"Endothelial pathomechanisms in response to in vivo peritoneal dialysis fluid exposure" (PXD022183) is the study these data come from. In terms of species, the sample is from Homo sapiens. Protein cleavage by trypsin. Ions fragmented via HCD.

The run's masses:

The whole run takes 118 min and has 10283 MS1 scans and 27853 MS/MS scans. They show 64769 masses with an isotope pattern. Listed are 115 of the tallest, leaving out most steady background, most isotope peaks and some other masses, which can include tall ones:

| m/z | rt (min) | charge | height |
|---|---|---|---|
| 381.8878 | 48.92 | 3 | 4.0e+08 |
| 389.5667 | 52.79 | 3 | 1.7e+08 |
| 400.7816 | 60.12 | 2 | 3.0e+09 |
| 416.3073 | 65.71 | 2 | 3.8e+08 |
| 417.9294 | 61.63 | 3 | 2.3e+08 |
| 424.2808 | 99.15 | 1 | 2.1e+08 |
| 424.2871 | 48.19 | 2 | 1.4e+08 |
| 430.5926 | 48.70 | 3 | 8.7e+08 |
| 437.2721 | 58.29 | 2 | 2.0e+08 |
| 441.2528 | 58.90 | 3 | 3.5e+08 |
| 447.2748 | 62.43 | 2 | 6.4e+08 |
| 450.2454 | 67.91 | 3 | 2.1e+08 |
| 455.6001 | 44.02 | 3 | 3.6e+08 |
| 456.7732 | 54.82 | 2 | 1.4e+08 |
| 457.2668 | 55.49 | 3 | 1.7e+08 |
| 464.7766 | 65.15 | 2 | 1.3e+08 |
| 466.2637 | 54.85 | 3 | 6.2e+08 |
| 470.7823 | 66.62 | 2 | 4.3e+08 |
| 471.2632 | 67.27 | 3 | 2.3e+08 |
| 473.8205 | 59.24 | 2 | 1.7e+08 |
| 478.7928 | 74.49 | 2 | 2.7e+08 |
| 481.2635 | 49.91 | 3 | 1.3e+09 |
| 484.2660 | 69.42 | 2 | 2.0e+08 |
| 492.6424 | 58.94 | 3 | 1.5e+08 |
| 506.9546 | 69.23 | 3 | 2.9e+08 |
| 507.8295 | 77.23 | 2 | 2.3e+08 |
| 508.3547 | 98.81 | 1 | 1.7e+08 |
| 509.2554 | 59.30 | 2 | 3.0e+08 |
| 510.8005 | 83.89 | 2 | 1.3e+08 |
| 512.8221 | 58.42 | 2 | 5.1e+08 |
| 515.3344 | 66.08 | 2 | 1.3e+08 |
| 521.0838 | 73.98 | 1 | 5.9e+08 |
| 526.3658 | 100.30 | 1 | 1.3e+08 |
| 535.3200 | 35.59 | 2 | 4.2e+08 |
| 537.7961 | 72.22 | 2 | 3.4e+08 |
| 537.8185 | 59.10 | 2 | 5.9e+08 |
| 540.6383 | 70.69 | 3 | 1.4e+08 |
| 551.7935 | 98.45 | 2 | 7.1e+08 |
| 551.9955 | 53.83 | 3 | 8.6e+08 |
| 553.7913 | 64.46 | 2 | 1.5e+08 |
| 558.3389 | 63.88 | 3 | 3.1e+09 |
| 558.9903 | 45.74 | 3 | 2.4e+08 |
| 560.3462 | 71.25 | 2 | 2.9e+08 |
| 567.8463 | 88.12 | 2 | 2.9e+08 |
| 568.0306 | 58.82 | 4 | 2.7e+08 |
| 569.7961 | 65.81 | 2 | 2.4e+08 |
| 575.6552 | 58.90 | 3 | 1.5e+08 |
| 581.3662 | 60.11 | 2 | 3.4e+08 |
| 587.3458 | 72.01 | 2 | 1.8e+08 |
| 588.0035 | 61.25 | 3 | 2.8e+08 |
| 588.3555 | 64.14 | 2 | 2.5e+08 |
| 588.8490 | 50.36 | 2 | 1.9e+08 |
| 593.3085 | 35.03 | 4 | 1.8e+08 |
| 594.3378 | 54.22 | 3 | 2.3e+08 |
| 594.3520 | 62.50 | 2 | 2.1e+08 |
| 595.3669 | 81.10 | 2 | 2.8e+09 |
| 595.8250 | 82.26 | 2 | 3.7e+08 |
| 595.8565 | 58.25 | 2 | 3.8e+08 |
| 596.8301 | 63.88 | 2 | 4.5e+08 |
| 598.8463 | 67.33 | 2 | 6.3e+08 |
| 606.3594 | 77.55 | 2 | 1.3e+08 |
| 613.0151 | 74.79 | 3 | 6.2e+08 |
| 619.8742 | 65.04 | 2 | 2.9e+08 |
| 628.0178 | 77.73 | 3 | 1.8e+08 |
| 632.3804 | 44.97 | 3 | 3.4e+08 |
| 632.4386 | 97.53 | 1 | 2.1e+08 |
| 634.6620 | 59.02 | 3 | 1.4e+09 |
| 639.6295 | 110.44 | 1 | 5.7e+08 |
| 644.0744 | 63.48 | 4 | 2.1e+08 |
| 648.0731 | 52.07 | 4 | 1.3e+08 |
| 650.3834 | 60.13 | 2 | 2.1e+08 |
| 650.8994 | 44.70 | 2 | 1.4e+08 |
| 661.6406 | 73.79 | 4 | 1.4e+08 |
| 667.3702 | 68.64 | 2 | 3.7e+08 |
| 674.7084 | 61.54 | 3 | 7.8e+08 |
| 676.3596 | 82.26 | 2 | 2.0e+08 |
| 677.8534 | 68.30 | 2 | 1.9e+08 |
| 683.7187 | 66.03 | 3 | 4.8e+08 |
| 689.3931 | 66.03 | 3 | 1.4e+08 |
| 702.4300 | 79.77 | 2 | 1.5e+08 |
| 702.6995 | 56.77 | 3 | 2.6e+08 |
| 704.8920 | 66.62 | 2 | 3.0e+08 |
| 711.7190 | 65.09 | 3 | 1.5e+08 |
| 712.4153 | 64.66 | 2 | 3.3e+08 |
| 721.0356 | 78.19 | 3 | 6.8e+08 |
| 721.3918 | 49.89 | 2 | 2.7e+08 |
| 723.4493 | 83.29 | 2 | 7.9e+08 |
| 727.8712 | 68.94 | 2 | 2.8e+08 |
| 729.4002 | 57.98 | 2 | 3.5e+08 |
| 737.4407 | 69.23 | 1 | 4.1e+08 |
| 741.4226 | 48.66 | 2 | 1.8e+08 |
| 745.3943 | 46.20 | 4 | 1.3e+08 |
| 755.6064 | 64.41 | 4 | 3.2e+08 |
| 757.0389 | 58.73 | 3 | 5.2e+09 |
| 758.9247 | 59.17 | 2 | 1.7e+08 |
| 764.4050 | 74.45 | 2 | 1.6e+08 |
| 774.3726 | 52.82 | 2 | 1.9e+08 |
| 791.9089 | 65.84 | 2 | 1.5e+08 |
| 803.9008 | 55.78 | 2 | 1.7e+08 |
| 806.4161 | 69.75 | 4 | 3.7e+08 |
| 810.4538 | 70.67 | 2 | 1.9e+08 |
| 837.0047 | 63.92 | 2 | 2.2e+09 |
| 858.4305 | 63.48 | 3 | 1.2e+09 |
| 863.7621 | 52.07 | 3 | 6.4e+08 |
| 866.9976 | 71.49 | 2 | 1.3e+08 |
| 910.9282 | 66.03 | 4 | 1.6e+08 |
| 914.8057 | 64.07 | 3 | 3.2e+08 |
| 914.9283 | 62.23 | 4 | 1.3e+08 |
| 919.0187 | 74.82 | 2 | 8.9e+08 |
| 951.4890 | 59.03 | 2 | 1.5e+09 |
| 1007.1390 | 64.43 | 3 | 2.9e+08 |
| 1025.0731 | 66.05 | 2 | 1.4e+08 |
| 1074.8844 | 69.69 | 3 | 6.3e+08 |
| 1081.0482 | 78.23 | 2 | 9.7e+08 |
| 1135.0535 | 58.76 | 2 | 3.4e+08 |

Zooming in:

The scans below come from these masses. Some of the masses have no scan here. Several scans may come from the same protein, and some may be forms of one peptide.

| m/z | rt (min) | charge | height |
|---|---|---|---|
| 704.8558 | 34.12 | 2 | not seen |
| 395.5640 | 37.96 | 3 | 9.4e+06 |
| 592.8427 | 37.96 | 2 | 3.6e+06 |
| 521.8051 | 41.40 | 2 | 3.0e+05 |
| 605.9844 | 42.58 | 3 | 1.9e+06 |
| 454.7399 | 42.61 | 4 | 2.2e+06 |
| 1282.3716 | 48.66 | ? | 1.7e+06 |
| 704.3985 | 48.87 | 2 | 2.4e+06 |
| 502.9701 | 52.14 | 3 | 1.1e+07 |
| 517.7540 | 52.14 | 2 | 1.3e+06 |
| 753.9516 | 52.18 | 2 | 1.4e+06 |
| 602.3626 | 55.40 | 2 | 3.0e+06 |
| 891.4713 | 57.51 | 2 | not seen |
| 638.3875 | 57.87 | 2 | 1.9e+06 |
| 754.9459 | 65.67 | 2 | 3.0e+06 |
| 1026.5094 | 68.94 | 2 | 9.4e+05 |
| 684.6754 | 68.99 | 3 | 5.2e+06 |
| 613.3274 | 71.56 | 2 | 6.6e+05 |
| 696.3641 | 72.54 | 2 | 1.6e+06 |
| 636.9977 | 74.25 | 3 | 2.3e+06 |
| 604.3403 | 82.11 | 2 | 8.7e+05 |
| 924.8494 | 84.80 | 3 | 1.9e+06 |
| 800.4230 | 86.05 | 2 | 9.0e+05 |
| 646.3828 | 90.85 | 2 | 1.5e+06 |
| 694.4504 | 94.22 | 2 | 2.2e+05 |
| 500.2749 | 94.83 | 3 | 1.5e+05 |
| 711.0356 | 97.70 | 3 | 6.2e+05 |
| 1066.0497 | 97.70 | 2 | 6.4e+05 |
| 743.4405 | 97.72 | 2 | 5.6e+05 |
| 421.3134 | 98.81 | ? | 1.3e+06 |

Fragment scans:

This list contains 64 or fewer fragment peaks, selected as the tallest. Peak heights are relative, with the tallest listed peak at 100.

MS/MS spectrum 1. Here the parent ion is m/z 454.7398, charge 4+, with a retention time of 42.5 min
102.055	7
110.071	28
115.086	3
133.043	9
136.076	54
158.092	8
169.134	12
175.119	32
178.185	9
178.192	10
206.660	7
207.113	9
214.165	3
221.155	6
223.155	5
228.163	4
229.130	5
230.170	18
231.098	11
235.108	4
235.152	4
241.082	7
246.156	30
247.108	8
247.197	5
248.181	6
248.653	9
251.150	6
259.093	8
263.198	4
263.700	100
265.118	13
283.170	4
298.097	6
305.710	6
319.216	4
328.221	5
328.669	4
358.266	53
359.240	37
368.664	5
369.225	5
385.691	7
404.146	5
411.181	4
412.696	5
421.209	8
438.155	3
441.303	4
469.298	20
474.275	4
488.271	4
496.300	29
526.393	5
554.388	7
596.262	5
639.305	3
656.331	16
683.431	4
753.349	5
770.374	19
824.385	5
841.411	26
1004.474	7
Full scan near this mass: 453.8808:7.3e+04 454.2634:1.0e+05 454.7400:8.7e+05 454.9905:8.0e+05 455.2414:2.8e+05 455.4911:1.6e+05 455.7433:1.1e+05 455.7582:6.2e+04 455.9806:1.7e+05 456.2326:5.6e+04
Peaks accounted for: 175.119 y1 +R, 246.156 y2 +A, 359.240 y3 +L, 496.300 y4 +H, 248.653 y4²⁺, 656.331 y5 +C[Carbamidomethyl], 328.669 y5²⁺, 770.374 y6 +N, 385.691 y6²⁺, 841.411 y7 +A, 421.209 y7²⁺, 1004.474 y8 +Y, 358.266 b1 +[TMT6plex]-K, 228.163 b2²⁺ +P, 554.388 b3 +V, 683.431 b4 +E, 488.271 b6²⁺ +EY, 158.092 y1-NH3, 229.130 y2-NH3, 639.305 y5-NH3, 753.349 y6-NH3, 824.385 y7-NH3, 412.696 y7-NH3²⁺, 526.393 a3, 207.113 int YA-CO, 223.155 int HL-CO, 231.098 int EE-CO, 235.108 int YA, 241.082 int EE-H2O, 251.150 int HL, 259.093 int EE, 298.097 int C[Carbamidomethyl]H, 411.181 int C[Carbamidomethyl]HL, 102.055 imm E, 110.071 imm H, 133.043 imm C(cam), 136.076 imm Y, 230.170 tag ion
Ranked matches:
  [TMT6plex]-KPVEEYANC[Carbamidomethyl]HLAR (confidence 98%)
From: Serotransferrin (TF, P02787)

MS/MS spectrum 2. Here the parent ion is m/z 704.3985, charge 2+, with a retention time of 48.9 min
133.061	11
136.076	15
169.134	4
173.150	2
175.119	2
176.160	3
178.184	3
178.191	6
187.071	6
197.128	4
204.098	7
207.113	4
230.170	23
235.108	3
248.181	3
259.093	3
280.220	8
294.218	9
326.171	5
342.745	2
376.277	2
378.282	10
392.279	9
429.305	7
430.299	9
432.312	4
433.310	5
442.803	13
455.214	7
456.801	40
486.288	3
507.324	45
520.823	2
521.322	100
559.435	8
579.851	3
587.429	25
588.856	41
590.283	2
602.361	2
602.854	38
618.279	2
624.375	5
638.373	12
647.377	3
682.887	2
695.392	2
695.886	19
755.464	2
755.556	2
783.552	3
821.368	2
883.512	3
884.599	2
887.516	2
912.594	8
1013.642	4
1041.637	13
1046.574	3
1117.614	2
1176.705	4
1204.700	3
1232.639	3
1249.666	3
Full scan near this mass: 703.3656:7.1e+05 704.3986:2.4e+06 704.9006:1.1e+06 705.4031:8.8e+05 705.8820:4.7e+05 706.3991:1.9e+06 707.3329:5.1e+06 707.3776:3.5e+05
Peaks accounted for: 133.061 y1 +N, 204.098 y2 +A, 821.368 y7, 587.429 b1 +[TMT6plex]-K[TMT6plex], 783.552 b3 +PV, 912.594 b4 +E, 456.801 b4²⁺, 1041.637 b5 +E, 521.322 b5²⁺, 1204.700 b6 +Y, 602.854 b6²⁺, 638.373 b7²⁺ +A, 187.071 y2-NH3, 559.435 a1, 755.556 a3, 884.599 a4, 1013.642 a5, 1176.705 a6, 695.392 parent-H2O²⁺, 695.886 parent-NH3²⁺, 169.134 int PV-CO, 197.128 int PV, 207.113 int YA-CO, 235.108 int YA, 259.093 int EE, 326.171 int PVE, 455.214 int PVEE, 618.279 int PVEEY, 136.076 imm Y, 230.170 tag ion
Ranked matches:
  [TMT6plex]-K[TMT6plex]PVEEYAN (confidence 99%)
From: Serotransferrin (TF, P02787)

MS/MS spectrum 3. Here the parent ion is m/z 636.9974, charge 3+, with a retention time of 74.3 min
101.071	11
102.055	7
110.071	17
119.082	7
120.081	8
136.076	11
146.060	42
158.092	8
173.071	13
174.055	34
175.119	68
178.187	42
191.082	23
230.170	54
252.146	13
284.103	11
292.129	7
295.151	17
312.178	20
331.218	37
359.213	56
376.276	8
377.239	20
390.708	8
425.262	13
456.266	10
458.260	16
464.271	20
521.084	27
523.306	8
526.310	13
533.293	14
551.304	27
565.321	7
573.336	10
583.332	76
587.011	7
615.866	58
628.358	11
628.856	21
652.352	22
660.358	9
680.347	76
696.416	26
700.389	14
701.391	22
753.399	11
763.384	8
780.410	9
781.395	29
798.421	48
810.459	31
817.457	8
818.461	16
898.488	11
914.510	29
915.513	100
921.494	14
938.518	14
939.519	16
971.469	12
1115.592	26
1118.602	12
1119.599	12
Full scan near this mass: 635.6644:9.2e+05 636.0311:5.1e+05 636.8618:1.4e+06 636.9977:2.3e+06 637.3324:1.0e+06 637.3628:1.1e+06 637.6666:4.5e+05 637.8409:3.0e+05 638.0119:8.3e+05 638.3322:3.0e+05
Peaks accounted for: 175.119 y1 +R, 312.178 y2 +H, 425.262 y3 +L, 526.310 y4 +T, 583.332 y5 +G, 696.416 y6 +L, 810.459 y7 +N, 938.518 y8 +Q, 377.239 b1 +[TMT6plex]-F, 464.271 b2 +S, 551.304 b3 +S, 680.347 b4 +E, 781.395 b5 +T, 971.469 b6 +W[Trp->Kynurenin], 158.092 y1-NH3, 295.151 y2-NH3, 565.321 y5-H2O, 921.494 y8-NH3, 533.293 b3-H2O, 763.384 b5-H2O, 523.306 a3, 652.352 a4, 753.399 a5, 101.071 imm Q, 102.055 imm E, 110.071 imm H, 120.081 imm F, 230.170 tag ion, 939.519 y8 13C
Ranked matches:
  [TMT6plex]-FSSETW[Trp->Kynurenin]QNLGTLHR (confidence 90%)
From: Putative protein-lysine deacylase ABHD14B (ABHD14B, Q96IU4)

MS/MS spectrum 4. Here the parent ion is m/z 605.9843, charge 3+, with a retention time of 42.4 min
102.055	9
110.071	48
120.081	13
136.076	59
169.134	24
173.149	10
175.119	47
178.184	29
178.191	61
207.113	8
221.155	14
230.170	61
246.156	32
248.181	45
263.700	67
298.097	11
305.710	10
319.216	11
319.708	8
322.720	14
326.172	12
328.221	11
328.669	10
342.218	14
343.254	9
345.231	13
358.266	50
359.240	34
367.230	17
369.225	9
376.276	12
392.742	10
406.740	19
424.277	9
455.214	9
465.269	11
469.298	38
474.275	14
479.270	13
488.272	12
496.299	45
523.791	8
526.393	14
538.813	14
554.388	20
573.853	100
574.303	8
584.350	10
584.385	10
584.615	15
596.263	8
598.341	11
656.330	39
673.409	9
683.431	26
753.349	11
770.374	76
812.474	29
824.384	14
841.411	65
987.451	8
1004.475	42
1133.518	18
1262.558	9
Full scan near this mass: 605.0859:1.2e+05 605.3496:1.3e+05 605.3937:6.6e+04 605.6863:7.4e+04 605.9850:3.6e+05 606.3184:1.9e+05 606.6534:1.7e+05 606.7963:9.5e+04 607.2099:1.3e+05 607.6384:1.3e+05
The same neutral mass as scan 1, in a different charge state and at about the same time. Recurring here: scan 1's y2, y3, y4, y5, y5²⁺, y6, y7 and y8.
Peaks accounted for: 175.119 y1 +R, 246.156 y2 +A, 359.240 y3 +L, 496.299 y4 +H, 656.330 y5 +C[Carbamidomethyl], 328.669 y5²⁺, 770.374 y6 +N, 841.411 y7 +A, 1004.475 y8 +Y, 1133.518 y9 +E, 1262.558 y10 +E, 358.266 b1 +[TMT6plex]-K, 554.388 b3 +PV, 683.431 b4 +E, 342.218 b4²⁺, 812.474 b5 +E, 406.740 b5²⁺, 488.272 b6²⁺ +Y, 523.791 b7²⁺ +A, 479.270 y4-NH3, 753.349 y6-NH3, 824.384 y7-NH3, 987.451 y8-NH3, 526.393 a3, 298.097 int C[Carbamidomethyl]H, 326.172 int PVE, 455.214 int PVEE, 102.055 imm E, 110.071 imm H, 136.076 imm Y, 230.170 tag ion
Ranked matches:
  [TMT6plex]-KPVEEYANC[Carbamidomethyl]HLAR (confidence 95%)
From: Serotransferrin (TF, P02787)

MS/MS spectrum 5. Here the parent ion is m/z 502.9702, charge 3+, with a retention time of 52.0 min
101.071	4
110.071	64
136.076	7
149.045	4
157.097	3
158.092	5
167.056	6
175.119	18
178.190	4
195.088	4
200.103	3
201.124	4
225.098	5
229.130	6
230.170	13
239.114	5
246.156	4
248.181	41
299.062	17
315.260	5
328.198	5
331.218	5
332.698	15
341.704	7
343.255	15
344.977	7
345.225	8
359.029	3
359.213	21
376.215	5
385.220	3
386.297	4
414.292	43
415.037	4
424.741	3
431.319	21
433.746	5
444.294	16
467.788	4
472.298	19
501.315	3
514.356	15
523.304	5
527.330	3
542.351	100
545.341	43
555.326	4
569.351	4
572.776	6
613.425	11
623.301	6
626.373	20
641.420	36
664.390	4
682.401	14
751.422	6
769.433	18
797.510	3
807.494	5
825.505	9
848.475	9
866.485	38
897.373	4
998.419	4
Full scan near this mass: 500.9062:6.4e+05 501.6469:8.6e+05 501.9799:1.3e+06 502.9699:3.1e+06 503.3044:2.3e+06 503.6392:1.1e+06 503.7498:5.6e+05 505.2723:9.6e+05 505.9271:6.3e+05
Peaks accounted for: 175.119 y1 +R, 246.156 y2 +A, 345.225 y3 +V, 444.294 y4 +V, 545.341 y5 +T, 682.401 y6 +H, 341.704 y6²⁺, 769.433 y7 +S, 385.220 y7²⁺, 866.485 y8 +P, 433.746 y8²⁺, 343.255 b1 +[TMT6plex]-L, 414.292 b2 +A, 542.351 b3 +Q, 641.420 b4 +V, 825.505 b6 +PS, 158.092 y1-NH3, 229.130 y2-NH3, 328.198 y3-NH3, 527.330 y5-H2O, 664.390 y6-H2O, 332.698 y6-H2O²⁺, 751.422 y7-H2O, 376.215 y7-H2O²⁺, 848.475 y8-H2O, 424.741 y8-H2O²⁺, 807.494 b6-H2O, 523.304 b8-H2O²⁺, 315.260 a1, 386.297 a2, 514.356 a3, 613.425 a4, 797.510 a6, 200.103 int AQ, 201.124 int TV, 225.098 int SH, 239.114 int HT, 101.071 imm Q, 110.071 imm H, 230.170 tag ion
Ranked matches:
  [TMT6plex]-LAQVPSHTVVAR (confidence 99%)
From: Serotransferrin (TF, P02787)

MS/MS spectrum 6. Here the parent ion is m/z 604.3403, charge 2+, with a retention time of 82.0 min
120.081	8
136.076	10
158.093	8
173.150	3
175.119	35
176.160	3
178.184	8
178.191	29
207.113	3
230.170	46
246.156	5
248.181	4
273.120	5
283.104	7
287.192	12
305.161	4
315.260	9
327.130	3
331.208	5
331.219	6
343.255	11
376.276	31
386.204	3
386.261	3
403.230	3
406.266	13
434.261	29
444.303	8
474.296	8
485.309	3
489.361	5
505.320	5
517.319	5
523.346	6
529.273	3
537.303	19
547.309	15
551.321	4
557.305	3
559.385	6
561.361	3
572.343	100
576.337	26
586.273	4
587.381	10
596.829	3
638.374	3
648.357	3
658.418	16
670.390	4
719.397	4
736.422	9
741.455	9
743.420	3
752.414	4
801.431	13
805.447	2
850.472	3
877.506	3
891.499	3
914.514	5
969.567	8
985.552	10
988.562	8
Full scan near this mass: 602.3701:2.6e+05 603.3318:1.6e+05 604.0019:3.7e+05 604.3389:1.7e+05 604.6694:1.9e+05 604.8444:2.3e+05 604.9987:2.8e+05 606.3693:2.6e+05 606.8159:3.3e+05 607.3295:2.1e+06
Peaks accounted for: 175.119 y1 +R, 403.230 y3 +LD, 343.255 b1 +[TMT6plex]-I, 474.296 b2 +M, 587.381 b3 +I, 658.418 b4 +A, 805.447 b5 +M[Oxidation], 158.093 y1-NH3, 273.120 y2-NH3, 386.204 y3-NH3, 557.305 y5-CH4SO, 670.390 y6-CH4SO, 801.431 y7-CH4SO, 741.455 b5-CH4SO, 969.567 b7-CH4SO, 315.260 a1, 559.385 a3, 572.343 parent-CH4SO²⁺, 230.170 tag ion
Ranked matches:
  [TMT6plex]-IMIAM[Oxidation]LDR (confidence 99%)
From: Grancalcin (GCA, P28676)

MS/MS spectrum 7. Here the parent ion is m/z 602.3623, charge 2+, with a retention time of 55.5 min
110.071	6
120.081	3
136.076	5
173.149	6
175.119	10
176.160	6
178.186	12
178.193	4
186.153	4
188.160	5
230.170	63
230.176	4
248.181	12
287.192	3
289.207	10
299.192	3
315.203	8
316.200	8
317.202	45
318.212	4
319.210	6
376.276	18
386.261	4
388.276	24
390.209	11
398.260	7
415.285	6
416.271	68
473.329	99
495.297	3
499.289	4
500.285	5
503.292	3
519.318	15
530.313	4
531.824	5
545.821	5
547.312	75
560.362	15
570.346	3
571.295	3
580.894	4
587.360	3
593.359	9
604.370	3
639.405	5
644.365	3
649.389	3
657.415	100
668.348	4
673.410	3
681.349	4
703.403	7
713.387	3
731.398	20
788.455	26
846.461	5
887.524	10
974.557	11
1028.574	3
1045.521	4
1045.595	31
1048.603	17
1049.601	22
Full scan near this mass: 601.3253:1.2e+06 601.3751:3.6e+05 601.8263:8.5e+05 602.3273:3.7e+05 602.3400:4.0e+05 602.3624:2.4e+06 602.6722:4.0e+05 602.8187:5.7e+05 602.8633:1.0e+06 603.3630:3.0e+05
Peaks accounted for: 376.276 y1 +K[TMT6plex], 473.329 y2 +P, 560.362 y3 +S, 657.415 y4 +P, 788.455 y5 +M, 887.524 y6 +V, 317.202 b1 +[TMT6plex]-S, 416.271 b2 +V, 547.312 b3 +M, 644.365 b4 +P, 731.398 b5 +S, 639.405 y4-H2O, 398.260 b2-H2O, 713.387 b5-H2O, 289.207 a1, 388.276 a2, 519.318 a3, 703.403 a5, 593.359 parent-H2O²⁺, 230.170 tag ion
Ranked matches:
  [TMT6plex]-SVMPSPK[TMT6plex] (confidence 99%)
From: Tubulin beta-2A chain (TUBB2A, Q13885) (or a close relative)

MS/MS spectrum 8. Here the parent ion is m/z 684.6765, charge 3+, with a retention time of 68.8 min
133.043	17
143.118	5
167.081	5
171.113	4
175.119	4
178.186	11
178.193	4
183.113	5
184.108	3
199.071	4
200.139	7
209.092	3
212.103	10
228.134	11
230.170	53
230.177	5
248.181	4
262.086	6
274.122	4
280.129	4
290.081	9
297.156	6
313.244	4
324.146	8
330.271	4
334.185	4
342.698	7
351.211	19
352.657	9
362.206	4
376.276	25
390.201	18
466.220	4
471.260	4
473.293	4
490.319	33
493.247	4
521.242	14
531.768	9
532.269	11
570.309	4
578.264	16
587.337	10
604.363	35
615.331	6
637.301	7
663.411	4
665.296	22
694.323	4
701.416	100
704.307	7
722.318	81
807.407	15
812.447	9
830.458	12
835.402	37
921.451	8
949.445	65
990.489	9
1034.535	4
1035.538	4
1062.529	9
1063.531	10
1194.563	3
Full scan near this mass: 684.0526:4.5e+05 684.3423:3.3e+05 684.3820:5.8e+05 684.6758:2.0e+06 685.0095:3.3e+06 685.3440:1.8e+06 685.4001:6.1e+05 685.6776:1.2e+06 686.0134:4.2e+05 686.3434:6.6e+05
Peaks accounted for: 376.276 y1 +K[TMT6plex], 490.319 y2 +N, 604.363 y3 +N, 701.416 y4 +P, 351.211 y4²⁺, 830.458 y5 +E, 990.489 y6 +C[Carbamidomethyl], 390.201 b1 +[TMT6plex]-C[Carbamidomethyl], 521.242 b2 +M, 578.264 b3 +G, 665.296 b4 +S, 722.318 b5 +G, 835.402 b6 +L, 949.445 b7 +N, 1062.529 b8 +L, 473.293 y2-NH3, 587.337 y3-NH3, 342.698 y4-NH3²⁺, 812.447 y5-H2O, 704.307 b5-H2O, 362.206 a1, 493.247 a2, 637.301 a4, 694.323 a5, 807.407 a6, 921.451 a7, 1034.535 a8, 143.118 int GL-CO, 171.113 int GL, 184.108 int PN-CO, 200.139 int LN-CO, 212.103 int PN, 228.134 int LN, 262.086 int C[Carbamidomethyl]E-CO, 274.122 int LC[Carbamidomethyl], 290.081 int C[Carbamidomethyl]E, 133.043 imm C(cam), 230.170 tag ion, 1035.538 a8 13C, 1063.531 b8 13C
Ranked matches:
  [TMT6plex]-C[Carbamidomethyl]MGSGLNLC[Carbamidomethyl]EPNNK[TMT6plex] (confidence 99%)
From: Serotransferrin (TF, P02787)

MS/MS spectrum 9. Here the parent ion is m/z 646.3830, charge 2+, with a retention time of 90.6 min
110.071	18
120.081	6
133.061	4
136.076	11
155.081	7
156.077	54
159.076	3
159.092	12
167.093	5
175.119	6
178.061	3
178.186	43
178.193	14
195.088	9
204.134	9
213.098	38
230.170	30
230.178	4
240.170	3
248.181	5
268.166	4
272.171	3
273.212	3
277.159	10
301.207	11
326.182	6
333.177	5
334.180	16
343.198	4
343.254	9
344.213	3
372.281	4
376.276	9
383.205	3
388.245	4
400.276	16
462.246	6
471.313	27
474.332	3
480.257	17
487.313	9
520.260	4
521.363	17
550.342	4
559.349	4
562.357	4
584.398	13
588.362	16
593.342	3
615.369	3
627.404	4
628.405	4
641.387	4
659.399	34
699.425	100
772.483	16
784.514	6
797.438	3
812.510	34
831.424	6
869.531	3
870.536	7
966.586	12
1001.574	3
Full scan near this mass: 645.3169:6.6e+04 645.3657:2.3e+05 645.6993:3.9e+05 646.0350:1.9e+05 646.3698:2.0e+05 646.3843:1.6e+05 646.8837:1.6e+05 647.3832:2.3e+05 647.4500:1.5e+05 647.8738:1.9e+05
Peaks accounted for: 156.077 y1 +H, 213.098 y2 +G, 326.182 y3 +L, 383.205 y4 +G, 480.257 y5 +P, 593.342 y6 +L, 301.207 b1 +[TMT6plex]-A, 400.276 b2 +V, 471.313 b3 +A, 584.398 b4 +I, 699.425 b5 +D, 812.510 b6 +L, 966.586 b8 +PG, 195.088 y2-H2O, 273.212 a1, 372.281 a2, 784.514 a6, 155.081 int PG, 268.166 int LPG, 110.071 imm H, 230.170 tag ion
Ranked matches:
  [TMT6plex]-AVAIDLPGLGH (confidence 99%)
From: Putative protein-lysine deacylase ABHD14B (ABHD14B, Q96IU4)

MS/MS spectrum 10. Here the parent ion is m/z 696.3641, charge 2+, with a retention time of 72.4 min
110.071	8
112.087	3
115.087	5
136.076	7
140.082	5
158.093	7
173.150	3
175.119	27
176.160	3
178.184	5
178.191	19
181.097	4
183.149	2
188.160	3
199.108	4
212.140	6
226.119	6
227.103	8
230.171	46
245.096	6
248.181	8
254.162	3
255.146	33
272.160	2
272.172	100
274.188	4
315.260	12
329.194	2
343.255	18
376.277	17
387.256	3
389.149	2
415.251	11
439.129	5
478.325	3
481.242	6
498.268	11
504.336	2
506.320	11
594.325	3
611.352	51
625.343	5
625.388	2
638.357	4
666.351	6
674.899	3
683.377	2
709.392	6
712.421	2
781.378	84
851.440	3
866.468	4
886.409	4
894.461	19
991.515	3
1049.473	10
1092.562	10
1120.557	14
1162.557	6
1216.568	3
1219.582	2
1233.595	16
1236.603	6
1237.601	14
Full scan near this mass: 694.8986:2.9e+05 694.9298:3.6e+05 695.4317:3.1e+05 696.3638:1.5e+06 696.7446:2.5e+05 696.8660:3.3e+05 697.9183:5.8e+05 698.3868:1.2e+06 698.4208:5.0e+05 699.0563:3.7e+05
Peaks accounted for: 175.119 y1 +R, 272.172 y2 +P, 498.268 y4 +PE, 611.352 y5 +L, 886.409 y7 +C[Carbamidomethyl]D, 1049.473 y8 +Y, 343.255 b1 +[TMT6plex]-L, 506.320 b2 +Y, 666.351 b3 +C[Carbamidomethyl], 781.378 b4 +D, 894.461 b5 +L, 991.515 b6 +P, 1120.557 b7 +E, 158.093 y1-NH3, 254.162 y2-H2O, 255.146 y2-NH3, 481.242 y4-NH3, 594.325 y5-NH3, 315.260 a1, 478.325 a2, 638.357 a3, 866.468 a5, 1092.562 a7, 199.108 int PE-CO, 227.103 int PE, 389.149 int C[Carbamidomethyl]DL, 439.129 int YC[Carbamidomethyl]D, 112.087 imm R-NH3, 136.076 imm Y, 230.171 tag ion
Ranked matches:
  [TMT6plex]-LYC[Carbamidomethyl]DLPEPR (confidence 99%)
From: Serotransferrin (TF, P02787)

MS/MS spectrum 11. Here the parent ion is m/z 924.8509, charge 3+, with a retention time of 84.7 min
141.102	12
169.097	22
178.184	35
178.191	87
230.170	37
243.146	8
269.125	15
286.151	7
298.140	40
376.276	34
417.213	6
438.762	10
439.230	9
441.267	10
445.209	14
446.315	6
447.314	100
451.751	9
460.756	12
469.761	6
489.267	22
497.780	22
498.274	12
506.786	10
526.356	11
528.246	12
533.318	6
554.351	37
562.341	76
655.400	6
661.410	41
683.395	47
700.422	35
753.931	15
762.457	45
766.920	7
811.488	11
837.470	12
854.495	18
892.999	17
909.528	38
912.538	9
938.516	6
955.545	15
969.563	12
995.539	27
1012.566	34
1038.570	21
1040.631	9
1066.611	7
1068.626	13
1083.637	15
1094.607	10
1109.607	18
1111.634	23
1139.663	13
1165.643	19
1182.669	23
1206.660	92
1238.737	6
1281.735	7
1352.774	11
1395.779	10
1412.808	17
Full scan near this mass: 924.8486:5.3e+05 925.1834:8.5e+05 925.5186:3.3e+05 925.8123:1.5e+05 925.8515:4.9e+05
Peaks accounted for: no ion series assigned
Ranked matches: none found

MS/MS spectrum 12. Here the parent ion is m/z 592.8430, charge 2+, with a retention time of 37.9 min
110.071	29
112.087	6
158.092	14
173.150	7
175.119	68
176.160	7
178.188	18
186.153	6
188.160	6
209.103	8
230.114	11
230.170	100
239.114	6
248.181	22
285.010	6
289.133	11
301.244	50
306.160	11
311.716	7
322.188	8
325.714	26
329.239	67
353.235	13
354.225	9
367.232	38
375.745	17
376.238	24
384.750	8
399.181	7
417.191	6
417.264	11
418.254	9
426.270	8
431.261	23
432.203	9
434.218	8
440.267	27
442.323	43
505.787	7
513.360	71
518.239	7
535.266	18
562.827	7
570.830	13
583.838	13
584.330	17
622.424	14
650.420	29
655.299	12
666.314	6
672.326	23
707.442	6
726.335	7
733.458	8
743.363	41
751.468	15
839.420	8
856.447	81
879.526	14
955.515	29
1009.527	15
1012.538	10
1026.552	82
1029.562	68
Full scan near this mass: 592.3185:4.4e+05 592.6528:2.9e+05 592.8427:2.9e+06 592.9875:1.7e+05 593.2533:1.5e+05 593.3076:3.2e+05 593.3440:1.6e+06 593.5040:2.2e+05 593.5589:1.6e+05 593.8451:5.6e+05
Peaks accounted for: 175.119 y1 +R, 306.160 y2 +M, 434.218 y3 +Q, 535.266 y4 +T, 672.326 y5 +H, 743.363 y6 +A, 856.447 y7 +I, 329.239 b1 +[TMT6plex]-V, 442.323 b2 +I, 513.360 b3 +A, 650.420 b4 +H, 325.714 b4²⁺, 751.468 b5 +T, 376.238 b5²⁺, 879.526 b6 +Q, 440.267 b6²⁺, 505.787 b7²⁺ +M, 158.092 y1-NH3, 289.133 y2-NH3, 417.191 y3-NH3, 518.239 y4-NH3, 655.299 y5-NH3, 726.335 y6-NH3, 839.420 y7-NH3, 733.458 b5-H2O, 367.232 b5-H2O²⁺, 431.261 b6-H2O²⁺, 301.244 a1, 622.424 a4, 583.838 parent-H2O²⁺, 584.330 parent-NH3²⁺, 209.103 int AH, 230.114 int TQ, 239.114 int HT, 322.188 int IAH, 110.071 imm H, 112.087 imm R-NH3, 230.170 tag ion
Ranked matches:
  [TMT6plex]-VIAHTQMR (confidence 99%)
From: Large ribosomal subunit protein uL3 (RPL3, P39023)

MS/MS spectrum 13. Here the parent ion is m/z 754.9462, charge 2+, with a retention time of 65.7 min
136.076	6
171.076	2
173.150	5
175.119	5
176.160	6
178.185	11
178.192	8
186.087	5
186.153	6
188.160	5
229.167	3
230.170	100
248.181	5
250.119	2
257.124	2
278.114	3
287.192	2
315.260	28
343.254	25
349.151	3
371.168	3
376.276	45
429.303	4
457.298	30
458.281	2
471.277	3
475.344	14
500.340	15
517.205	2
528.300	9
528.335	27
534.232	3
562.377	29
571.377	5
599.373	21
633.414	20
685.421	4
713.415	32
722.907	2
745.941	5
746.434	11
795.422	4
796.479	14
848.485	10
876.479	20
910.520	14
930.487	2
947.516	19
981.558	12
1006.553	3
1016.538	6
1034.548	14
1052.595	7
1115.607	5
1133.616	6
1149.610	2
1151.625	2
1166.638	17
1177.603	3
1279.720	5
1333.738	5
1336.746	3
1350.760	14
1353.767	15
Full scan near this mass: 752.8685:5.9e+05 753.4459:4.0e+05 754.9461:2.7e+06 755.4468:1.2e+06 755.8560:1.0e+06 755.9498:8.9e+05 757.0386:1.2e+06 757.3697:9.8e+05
Peaks accounted for: 376.276 y1 +K[TMT6plex], 475.344 y2 +V, 562.377 y3 +S, 633.414 y4 +A, 796.479 y5 +Y, 910.520 y6 +N, 981.558 y7 +A, 1052.595 y8 +A, 1166.638 y9 +N, 343.254 b1 +[TMT6plex]-I, 457.298 b2 +N, 528.335 b3 +A, 599.373 b4 +A, 713.415 b5 +N, 876.479 b6 +Y, 947.516 b7 +A, 1034.548 b8 +S, 1133.616 b9 +V, 1149.610 y9-NH3, 930.487 b7-NH3, 1016.538 b8-H2O, 1115.607 b9-H2O, 315.260 a1, 429.303 a2, 500.340 a3, 571.377 a4, 685.421 a5, 848.485 a6, 1006.553 a8, 745.941 parent-H2O²⁺, 746.434 parent-NH3²⁺, 186.087 int NA, 250.119 int NY-CO, 257.124 int NAA, 278.114 int NY, 349.151 int ANY, 371.168 int NAAN, 136.076 imm Y, 230.170 tag ion
Ranked matches:
  [TMT6plex]-INAANYASVK[TMT6plex] (confidence 99%)
From: Putative protein-lysine deacylase ABHD14B (ABHD14B, Q96IU4)

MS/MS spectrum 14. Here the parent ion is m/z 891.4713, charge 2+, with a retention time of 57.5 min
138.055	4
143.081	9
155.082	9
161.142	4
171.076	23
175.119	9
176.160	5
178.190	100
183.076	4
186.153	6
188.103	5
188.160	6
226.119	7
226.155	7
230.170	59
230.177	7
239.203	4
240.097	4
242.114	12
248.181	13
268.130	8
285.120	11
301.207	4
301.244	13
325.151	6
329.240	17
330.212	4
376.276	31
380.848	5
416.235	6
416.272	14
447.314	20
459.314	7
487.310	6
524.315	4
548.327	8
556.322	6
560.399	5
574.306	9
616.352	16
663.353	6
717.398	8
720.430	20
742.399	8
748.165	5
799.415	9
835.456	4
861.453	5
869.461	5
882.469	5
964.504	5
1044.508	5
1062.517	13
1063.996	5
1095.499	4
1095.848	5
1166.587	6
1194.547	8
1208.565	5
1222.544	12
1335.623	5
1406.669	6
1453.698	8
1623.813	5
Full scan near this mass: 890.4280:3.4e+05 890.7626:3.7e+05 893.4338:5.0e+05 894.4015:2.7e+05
Peaks accounted for: 376.276 y1 +K[TMT6plex], 447.314 y2 +A, 560.399 y3 +I, 720.430 y4 +C[Carbamidomethyl], 835.456 y5 +D, 964.504 y6 +E, 1166.587 y8 +TT, 1453.698 y11 +SAE, 329.240 b1 +[TMT6plex]-V, 416.272 b2 +S, 487.310 b3 +A, 616.352 b4 +E, 717.398 b5 +T, 1062.517 b8 +TED, 1222.544 b9 +C[Carbamidomethyl], 1335.623 b10 +I, 1406.669 b11 +A, 1044.508 b8-H2O, 301.244 a1, 459.314 a3, 1194.547 a9, 882.469 parent-H2O²⁺, 230.170 tag ion
Ranked matches:
  [TMT6plex]-VSAETTEDC[Carbamidomethyl]IAK[TMT6plex] (confidence 99%)
From: Serotransferrin (TF, P02787)

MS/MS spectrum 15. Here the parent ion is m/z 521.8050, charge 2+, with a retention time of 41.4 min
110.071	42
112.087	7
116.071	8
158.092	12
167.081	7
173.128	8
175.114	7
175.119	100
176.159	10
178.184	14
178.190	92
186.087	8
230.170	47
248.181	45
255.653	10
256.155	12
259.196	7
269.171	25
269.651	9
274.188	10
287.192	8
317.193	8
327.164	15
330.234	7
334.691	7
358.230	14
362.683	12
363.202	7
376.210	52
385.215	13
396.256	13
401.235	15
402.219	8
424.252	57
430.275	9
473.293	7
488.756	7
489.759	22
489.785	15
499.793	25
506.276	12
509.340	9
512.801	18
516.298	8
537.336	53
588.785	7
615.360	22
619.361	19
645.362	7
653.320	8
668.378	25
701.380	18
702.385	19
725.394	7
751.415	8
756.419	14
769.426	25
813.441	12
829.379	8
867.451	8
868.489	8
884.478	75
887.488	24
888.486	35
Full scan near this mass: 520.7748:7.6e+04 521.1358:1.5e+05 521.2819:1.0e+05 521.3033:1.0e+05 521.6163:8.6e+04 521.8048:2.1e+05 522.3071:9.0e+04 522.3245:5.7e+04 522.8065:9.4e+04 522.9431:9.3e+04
Peaks accounted for: 175.119 y1 +R, 274.188 y2 +V, 506.276 y4 +MT, 619.361 y5 +L, 756.419 y6 +H, 287.192 b1 +[TMT6plex]-G, 424.252 b2 +H, 537.336 b3 +L, 668.378 b4 +M, 334.691 b4²⁺, 769.426 b5 +T, 385.215 b5²⁺, 868.489 b6 +V, 158.092 y1-NH3, 751.415 b5-H2O, 376.210 b5-H2O²⁺, 259.196 a1, 396.256 a2, 509.340 a3, 512.801 parent-H2O²⁺, 110.071 imm H, 112.087 imm R-NH3, 230.170 tag ion
Ranked matches:
  [TMT6plex]-GHLMTVR (confidence 98%)
From: Thrombomodulin (THBD, P07204)

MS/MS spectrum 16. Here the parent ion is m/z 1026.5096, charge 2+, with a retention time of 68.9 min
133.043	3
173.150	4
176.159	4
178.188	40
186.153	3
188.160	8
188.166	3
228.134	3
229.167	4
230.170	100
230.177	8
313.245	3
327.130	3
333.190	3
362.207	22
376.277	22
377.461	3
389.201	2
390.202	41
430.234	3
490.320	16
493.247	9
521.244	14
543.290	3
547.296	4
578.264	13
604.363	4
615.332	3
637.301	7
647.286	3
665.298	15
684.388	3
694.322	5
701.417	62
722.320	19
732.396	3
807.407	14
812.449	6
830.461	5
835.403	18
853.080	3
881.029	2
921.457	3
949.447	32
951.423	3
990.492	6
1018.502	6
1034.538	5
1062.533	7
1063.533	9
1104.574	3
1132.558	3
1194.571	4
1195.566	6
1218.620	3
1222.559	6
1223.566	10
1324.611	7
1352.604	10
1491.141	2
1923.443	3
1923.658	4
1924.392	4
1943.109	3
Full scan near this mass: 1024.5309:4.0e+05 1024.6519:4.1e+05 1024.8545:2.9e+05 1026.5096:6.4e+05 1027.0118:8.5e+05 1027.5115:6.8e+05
Same neutral mass as scan 8, at another charge and at about the same time. The peaks in common include scan 8's b7, b8, y1, y2, y3, y4, y5 and y6.
Peaks accounted for: 376.277 y1 +K[TMT6plex], 490.320 y2 +N, 604.363 y3 +N, 701.417 y4 +P, 830.461 y5 +E, 990.492 y6 +C[Carbamidomethyl], 390.202 b1 +[TMT6plex]-C[Carbamidomethyl], 521.244 b2 +M, 578.264 b3 +G, 665.298 b4 +S, 722.320 b5 +G, 835.403 b6 +L, 949.447 b7 +N, 1062.533 b8 +L, 1222.559 b9 +C[Carbamidomethyl], 684.388 y4-NH3, 812.449 y5-H2O, 543.290 y7-H2O²⁺, 647.286 b4-H2O, 362.207 a1, 493.247 a2, 637.301 a4, 694.322 a5, 807.407 a6, 921.457 a7, 1034.538 a8, 1194.571 a9, 228.134 int LN, 133.043 imm C(cam), 230.170 tag ion, 1063.533 b8 13C, 1195.566 a9 13C
Ranked matches:
  [TMT6plex]-C[Carbamidomethyl]MGSGLNLC[Carbamidomethyl]EPNNK[TMT6plex] (confidence 99%)
From: Serotransferrin (TF, P02787)

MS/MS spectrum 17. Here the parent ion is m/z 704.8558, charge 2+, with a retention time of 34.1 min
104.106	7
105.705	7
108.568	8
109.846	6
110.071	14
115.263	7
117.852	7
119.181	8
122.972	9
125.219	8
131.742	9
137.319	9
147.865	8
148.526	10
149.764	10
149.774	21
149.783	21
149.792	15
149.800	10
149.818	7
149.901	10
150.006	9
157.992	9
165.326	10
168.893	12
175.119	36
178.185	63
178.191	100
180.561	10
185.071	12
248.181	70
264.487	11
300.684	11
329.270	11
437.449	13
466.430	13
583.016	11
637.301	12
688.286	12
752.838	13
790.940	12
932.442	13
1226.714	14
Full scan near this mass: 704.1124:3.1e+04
Peaks accounted for: no ion series assigned
Ranked matches: unassigned

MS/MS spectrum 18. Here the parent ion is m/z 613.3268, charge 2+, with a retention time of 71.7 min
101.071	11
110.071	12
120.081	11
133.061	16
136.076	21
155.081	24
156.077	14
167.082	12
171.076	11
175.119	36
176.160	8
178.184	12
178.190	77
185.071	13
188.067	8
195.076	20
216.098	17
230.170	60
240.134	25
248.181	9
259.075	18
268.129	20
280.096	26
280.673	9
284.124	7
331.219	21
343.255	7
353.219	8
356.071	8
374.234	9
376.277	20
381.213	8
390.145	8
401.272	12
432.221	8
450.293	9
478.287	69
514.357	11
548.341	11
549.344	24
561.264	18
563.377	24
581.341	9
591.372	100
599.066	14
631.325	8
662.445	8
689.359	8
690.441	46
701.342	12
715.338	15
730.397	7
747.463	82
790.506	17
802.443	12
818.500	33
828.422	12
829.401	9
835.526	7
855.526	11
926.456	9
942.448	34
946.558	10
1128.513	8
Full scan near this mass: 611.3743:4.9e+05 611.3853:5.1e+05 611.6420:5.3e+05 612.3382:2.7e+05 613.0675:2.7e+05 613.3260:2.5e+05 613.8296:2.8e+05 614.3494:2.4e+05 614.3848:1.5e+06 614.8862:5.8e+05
Peaks accounted for: 133.061 y1 +N, 280.096 y2 +M[Oxidation], 331.219 b1 +[TMT6plex]-T, 478.287 b2 +F, 591.372 b3 +I, 690.441 b4 +V, 747.463 b5 +G, 818.500 b6 +A, 946.558 b7 +Q, 216.098 y2-CH4SO, 390.145 y3-H2O, 450.293 a2, 563.377 a3, 662.445 a4, 790.506 a6, 101.071 imm Q, 120.081 imm F, 230.170 tag ion
Ranked matches:
  [TMT6plex]-TFIVGAQM[Oxidation]N (confidence 99%)
From: Large proline-rich protein BAG6 (BAG6, P46379)

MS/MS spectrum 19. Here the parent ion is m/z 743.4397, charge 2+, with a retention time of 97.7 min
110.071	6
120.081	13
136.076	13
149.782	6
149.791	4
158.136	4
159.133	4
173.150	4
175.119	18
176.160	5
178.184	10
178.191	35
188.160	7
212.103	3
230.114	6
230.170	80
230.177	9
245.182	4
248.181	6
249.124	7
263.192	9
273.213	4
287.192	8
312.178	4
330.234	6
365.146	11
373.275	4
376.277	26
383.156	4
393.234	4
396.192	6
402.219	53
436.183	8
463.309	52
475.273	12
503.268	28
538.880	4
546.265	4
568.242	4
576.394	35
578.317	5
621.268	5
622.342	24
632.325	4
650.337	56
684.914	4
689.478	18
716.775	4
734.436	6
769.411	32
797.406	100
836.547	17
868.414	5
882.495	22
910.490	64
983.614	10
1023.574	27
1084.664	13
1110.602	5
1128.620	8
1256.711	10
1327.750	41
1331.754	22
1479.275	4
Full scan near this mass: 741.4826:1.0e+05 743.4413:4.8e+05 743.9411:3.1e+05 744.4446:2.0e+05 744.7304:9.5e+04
Peaks accounted for: 376.277 y1 +K[TMT6plex], 463.309 y2 +S, 576.394 y3 +I, 689.478 y4 +I, 836.547 y5 +F, 983.614 y6 +F, 1084.664 y7 +T, 287.192 b1 +[TMT6plex]-G, 402.219 b2 +D, 503.268 b3 +T, 650.337 b4 +F, 797.406 b5 +F, 910.490 b6 +I, 1023.574 b7 +I, 1110.602 b8 +S, 632.325 b4-H2O, 475.273 a3, 622.342 a4, 769.411 a5, 882.495 a6, 734.436 parent-H2O²⁺, 249.124 int TF, 396.192 int TFF, 120.081 imm F, 230.170 tag ion
Ranked matches:
  [TMT6plex]-GDTFFIISK[TMT6plex] (confidence 99%)
From: cGMP-dependent protein kinase 1 (PRKG1, Q13976)

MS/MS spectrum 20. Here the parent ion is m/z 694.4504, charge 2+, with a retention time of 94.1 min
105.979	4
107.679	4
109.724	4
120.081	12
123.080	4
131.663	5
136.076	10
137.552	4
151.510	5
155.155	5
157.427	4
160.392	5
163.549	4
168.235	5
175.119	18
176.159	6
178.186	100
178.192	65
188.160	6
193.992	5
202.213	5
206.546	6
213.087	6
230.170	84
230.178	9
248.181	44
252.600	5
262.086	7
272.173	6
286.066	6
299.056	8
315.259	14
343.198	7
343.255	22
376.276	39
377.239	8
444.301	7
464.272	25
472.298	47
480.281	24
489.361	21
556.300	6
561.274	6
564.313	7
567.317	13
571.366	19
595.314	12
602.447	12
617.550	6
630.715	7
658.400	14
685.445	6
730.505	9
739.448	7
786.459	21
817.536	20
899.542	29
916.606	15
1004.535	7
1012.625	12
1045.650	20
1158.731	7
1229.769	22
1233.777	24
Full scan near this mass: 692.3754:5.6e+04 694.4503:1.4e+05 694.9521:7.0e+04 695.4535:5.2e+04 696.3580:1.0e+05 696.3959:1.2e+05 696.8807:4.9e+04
Peaks accounted for: 376.276 y1 +K[TMT6plex], 489.361 y2 +L, 602.447 y3 +L, 730.505 y4 +Q, 817.536 y5 +S, 916.606 y6 +V, 1045.650 y7 +E, 343.255 b1 +[TMT6plex]-I, 472.298 b2 +E, 571.366 b3 +V, 658.400 b4 +S, 786.459 b5 +Q, 899.542 b6 +L, 1012.625 b7 +L, 315.259 a1, 444.301 a2, 685.445 parent-H2O²⁺, 230.170 tag ion
Ranked matches:
  [TMT6plex]-IEVSQLLK[TMT6plex] (confidence 50%)
  [TMT6plex]-LEVSQILK[TMT6plex] (confidence 50%)
From: Aldehyde oxidase (AOX1, Q06278) (or a close relative)

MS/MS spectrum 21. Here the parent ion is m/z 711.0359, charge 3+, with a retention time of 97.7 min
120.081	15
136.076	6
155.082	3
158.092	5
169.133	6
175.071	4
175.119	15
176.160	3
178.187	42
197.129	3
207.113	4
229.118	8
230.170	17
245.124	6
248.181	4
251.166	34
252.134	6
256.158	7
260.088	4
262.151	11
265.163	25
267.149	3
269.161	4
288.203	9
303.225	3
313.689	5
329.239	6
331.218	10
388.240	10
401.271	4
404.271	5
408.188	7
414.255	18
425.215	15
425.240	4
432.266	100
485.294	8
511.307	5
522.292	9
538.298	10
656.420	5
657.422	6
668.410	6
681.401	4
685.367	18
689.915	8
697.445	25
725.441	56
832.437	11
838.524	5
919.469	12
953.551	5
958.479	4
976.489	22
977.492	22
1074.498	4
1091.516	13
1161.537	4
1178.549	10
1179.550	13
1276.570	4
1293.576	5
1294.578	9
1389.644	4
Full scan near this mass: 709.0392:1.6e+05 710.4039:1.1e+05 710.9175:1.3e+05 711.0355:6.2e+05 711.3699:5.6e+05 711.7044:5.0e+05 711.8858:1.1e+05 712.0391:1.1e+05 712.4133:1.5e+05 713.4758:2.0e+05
Peaks accounted for: 175.119 y1 +R, 262.151 y2 +S, 425.215 y3 +Y, 538.298 y4 +L, 685.367 y5 +F, 832.437 y6 +F, 919.469 y7 +S, 976.489 y8 +G, 1091.516 y9 +D, 1178.549 y10 +S, 1293.576 y11 +D, 331.218 b1 +[TMT6plex]-T, 432.266 b2 +T, 725.441 b5 +PPV, 838.524 b6 +L, 953.551 b7 +D, 158.092 y1-NH3, 245.124 y2-NH3, 408.188 y3-NH3, 958.479 y8-H2O, 1074.498 y9-NH3, 1389.644 y12-NH3, 414.255 b2-H2O, 511.307 b3-H2O, 303.225 a1, 404.271 a2, 697.445 a5, 169.133 int PV-CO, 197.129 int PV, 229.118 int LD, 260.088 int SDG, 425.240 int PVLD, 522.292 int PPVLD, 120.081 imm F, 136.076 imm Y, 230.170 tag ion, 977.492 y8 13C, 1179.550 y10 13C
Ranked matches:
  [TMT6plex]-TTPPVLDSDGSFFLYSR (confidence 99%)
From: Immunoglobulin heavy constant gamma 4 (IGHG4, P01861)

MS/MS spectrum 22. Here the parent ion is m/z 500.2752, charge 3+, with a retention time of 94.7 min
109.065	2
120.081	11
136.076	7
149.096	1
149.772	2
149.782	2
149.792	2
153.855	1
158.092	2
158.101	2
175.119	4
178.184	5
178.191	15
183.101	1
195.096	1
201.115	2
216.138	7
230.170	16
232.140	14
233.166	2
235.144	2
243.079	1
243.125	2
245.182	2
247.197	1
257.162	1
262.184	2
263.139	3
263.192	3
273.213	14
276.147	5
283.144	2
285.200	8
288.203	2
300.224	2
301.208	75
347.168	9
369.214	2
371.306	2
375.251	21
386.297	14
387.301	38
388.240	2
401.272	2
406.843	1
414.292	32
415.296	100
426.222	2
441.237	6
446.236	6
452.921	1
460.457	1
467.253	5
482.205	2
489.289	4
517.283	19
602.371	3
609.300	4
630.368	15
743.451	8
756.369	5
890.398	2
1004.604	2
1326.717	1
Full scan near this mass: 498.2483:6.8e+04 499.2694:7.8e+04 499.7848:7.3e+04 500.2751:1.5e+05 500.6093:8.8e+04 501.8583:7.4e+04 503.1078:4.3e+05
Peaks accounted for: 175.119 y1 +R, 232.140 y2 +G, 347.168 y3 +N[Deamidated], 446.236 y4 +V, 609.300 y5 +Y, 756.369 y6 +F, 301.208 b1 +[TMT6plex]-A, 388.240 b2 +S, 517.283 b3 +E, 630.368 b4 +L, 743.451 b5 +L, 158.092 y1-NH3, 273.213 a1, 489.289 a3, 602.371 a4, 120.081 imm F, 136.076 imm Y, 230.170 tag ion
Ranked matches:
  [TMT6plex]-ASELLFYVN[Deamidated]GR (confidence 99%)
From: Aldehyde oxidase (AOX1, Q06278)

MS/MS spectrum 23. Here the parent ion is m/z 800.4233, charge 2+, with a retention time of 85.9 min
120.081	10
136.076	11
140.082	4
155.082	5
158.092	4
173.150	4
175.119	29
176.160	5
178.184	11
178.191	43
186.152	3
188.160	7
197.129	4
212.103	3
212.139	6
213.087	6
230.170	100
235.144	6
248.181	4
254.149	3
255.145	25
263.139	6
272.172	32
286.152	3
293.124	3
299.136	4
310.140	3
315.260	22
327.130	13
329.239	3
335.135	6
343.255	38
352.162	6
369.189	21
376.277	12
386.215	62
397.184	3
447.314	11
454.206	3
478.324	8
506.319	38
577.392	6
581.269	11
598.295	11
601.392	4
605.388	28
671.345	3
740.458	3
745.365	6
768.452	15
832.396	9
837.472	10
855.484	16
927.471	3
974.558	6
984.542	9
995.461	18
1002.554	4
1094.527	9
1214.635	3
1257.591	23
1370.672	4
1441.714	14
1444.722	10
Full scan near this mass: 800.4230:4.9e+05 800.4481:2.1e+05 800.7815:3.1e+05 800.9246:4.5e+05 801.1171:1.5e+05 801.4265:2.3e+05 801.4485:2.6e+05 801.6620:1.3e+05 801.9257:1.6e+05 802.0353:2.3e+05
Peaks accounted for: 175.119 y1 +R, 272.172 y2 +P, 386.215 y3 +N, 598.295 y5 +PD, 745.365 y6 +F, 832.396 y7 +S, 995.461 y8 +Y, 1094.527 y9 +V, 1257.591 y10 +Y, 343.255 b1 +[TMT6plex]-I, 506.319 b2 +Y, 605.388 b3 +V, 768.452 b4 +Y, 855.484 b5 +S, 1002.554 b6 +F, 1214.635 b8 +PD, 158.092 y1-NH3, 255.145 y2-NH3, 369.189 y3-NH3, 581.269 y5-NH3, 837.472 b5-H2O, 984.542 b6-H2O, 315.260 a1, 478.324 a2, 577.392 a3, 740.458 a4, 974.558 a6, 212.103 int NP, 213.087 int PD, 235.144 int YV-CO, 263.139 int YV, 327.130 int PDN, 120.081 imm F, 136.076 imm Y, 230.170 tag ion
Ranked matches:
  [TMT6plex]-IYVYSFPDNPR (confidence 99%)
From: WD repeat domain phosphoinositide-interacting protein 4 (WDR45, Q9Y484)

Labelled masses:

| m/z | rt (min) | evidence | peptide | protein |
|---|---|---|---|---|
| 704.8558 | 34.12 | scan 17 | unlabelled | - |
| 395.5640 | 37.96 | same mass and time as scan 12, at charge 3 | [TMT6plex]-VIAHTQMR | RPL3 |
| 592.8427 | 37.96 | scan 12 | [TMT6plex]-VIAHTQMR | RPL3 |
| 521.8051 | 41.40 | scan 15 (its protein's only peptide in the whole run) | [TMT6plex]-GHLMTVR | THBD (rests on one peptide) |
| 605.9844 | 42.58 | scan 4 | [TMT6plex]-KPVEEYANC[Carbamidomethyl]HLAR | TF |
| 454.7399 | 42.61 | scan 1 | [TMT6plex]-KPVEEYANC[Carbamidomethyl]HLAR | TF |
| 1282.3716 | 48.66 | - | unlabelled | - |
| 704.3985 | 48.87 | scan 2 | [TMT6plex]-K[TMT6plex]PVEEYAN | TF |
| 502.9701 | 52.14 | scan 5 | [TMT6plex]-LAQVPSHTVVAR | TF |
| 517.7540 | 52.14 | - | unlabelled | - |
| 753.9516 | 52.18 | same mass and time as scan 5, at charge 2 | [TMT6plex]-LAQVPSHTVVAR | TF |
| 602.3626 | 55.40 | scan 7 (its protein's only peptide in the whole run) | [TMT6plex]-SVMPSPK[TMT6plex] | TUBB2A (or a close relative) (rests on one peptide) |
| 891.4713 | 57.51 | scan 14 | [TMT6plex]-VSAETTEDC[Carbamidomethyl]IAK[TMT6plex] | TF |
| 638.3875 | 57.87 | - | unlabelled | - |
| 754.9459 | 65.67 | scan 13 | [TMT6plex]-INAANYASVK[TMT6plex] | ABHD14B |
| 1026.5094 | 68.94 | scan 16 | [TMT6plex]-C[Carbamidomethyl]MGSGLNLC[Carbamidomethyl]EPNNK[TMT6plex] | TF |
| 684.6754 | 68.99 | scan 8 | [TMT6plex]-C[Carbamidomethyl]MGSGLNLC[Carbamidomethyl]EPNNK[TMT6plex] | TF |
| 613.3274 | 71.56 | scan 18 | [TMT6plex]-TFIVGAQM[Oxidation]N | BAG6 |
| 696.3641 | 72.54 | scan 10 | [TMT6plex]-LYC[Carbamidomethyl]DLPEPR | TF |
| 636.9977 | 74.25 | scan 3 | [TMT6plex]-FSSETW[Trp->Kynurenin]QNLGTLHR | ABHD14B |
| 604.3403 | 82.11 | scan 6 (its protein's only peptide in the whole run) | [TMT6plex]-IMIAM[Oxidation]LDR | GCA (rests on one peptide) |
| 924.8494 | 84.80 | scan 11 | unlabelled | - |
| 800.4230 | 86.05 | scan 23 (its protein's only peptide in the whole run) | [TMT6plex]-IYVYSFPDNPR | WDR45 (rests on one peptide) |
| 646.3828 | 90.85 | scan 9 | [TMT6plex]-AVAIDLPGLGH | ABHD14B |
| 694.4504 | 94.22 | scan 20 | [TMT6plex]-IEVSQLLK[TMT6plex] (I or L uncertain) | AOX1 (or a close relative) |
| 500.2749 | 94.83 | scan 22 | [TMT6plex]-ASELLFYVN[Deamidated]GR | AOX1 |
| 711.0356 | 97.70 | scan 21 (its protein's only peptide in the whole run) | [TMT6plex]-TTPPVLDSDGSFFLYSR | IGHG4 (rests on one peptide) |
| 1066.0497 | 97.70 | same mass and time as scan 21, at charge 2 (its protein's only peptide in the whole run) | [TMT6plex]-TTPPVLDSDGSFFLYSR | IGHG4 (rests on one peptide) |
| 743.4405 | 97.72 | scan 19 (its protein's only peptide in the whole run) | [TMT6plex]-GDTFFIISK[TMT6plex] | PRKG1 (rests on one peptide) |
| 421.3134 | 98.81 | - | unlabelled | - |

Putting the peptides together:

- Scans 1, 2, 4, 5, 8, 10, 14 and 16: 6 peptides of Serotransferrin (TF, P02787). These scans cover residues 154-162, 262-273, 388-399, 517-530 and 588-600 of its 698 residues.
- Scans 3, 9 and 13: 3 peptides of Putative protein-lysine deacylase ABHD14B (ABHD14B, Q96IU4). These scans cover residues 43-56, 64-74 and 142-151 of its 210 residues.
- Scans 20 and 22: 2 peptides of Aldehyde oxidase (AOX1, Q06278). These scans cover residues 4-14 and 528-535 of its 1338 residues. 1 of the peptides could also come from a close relative.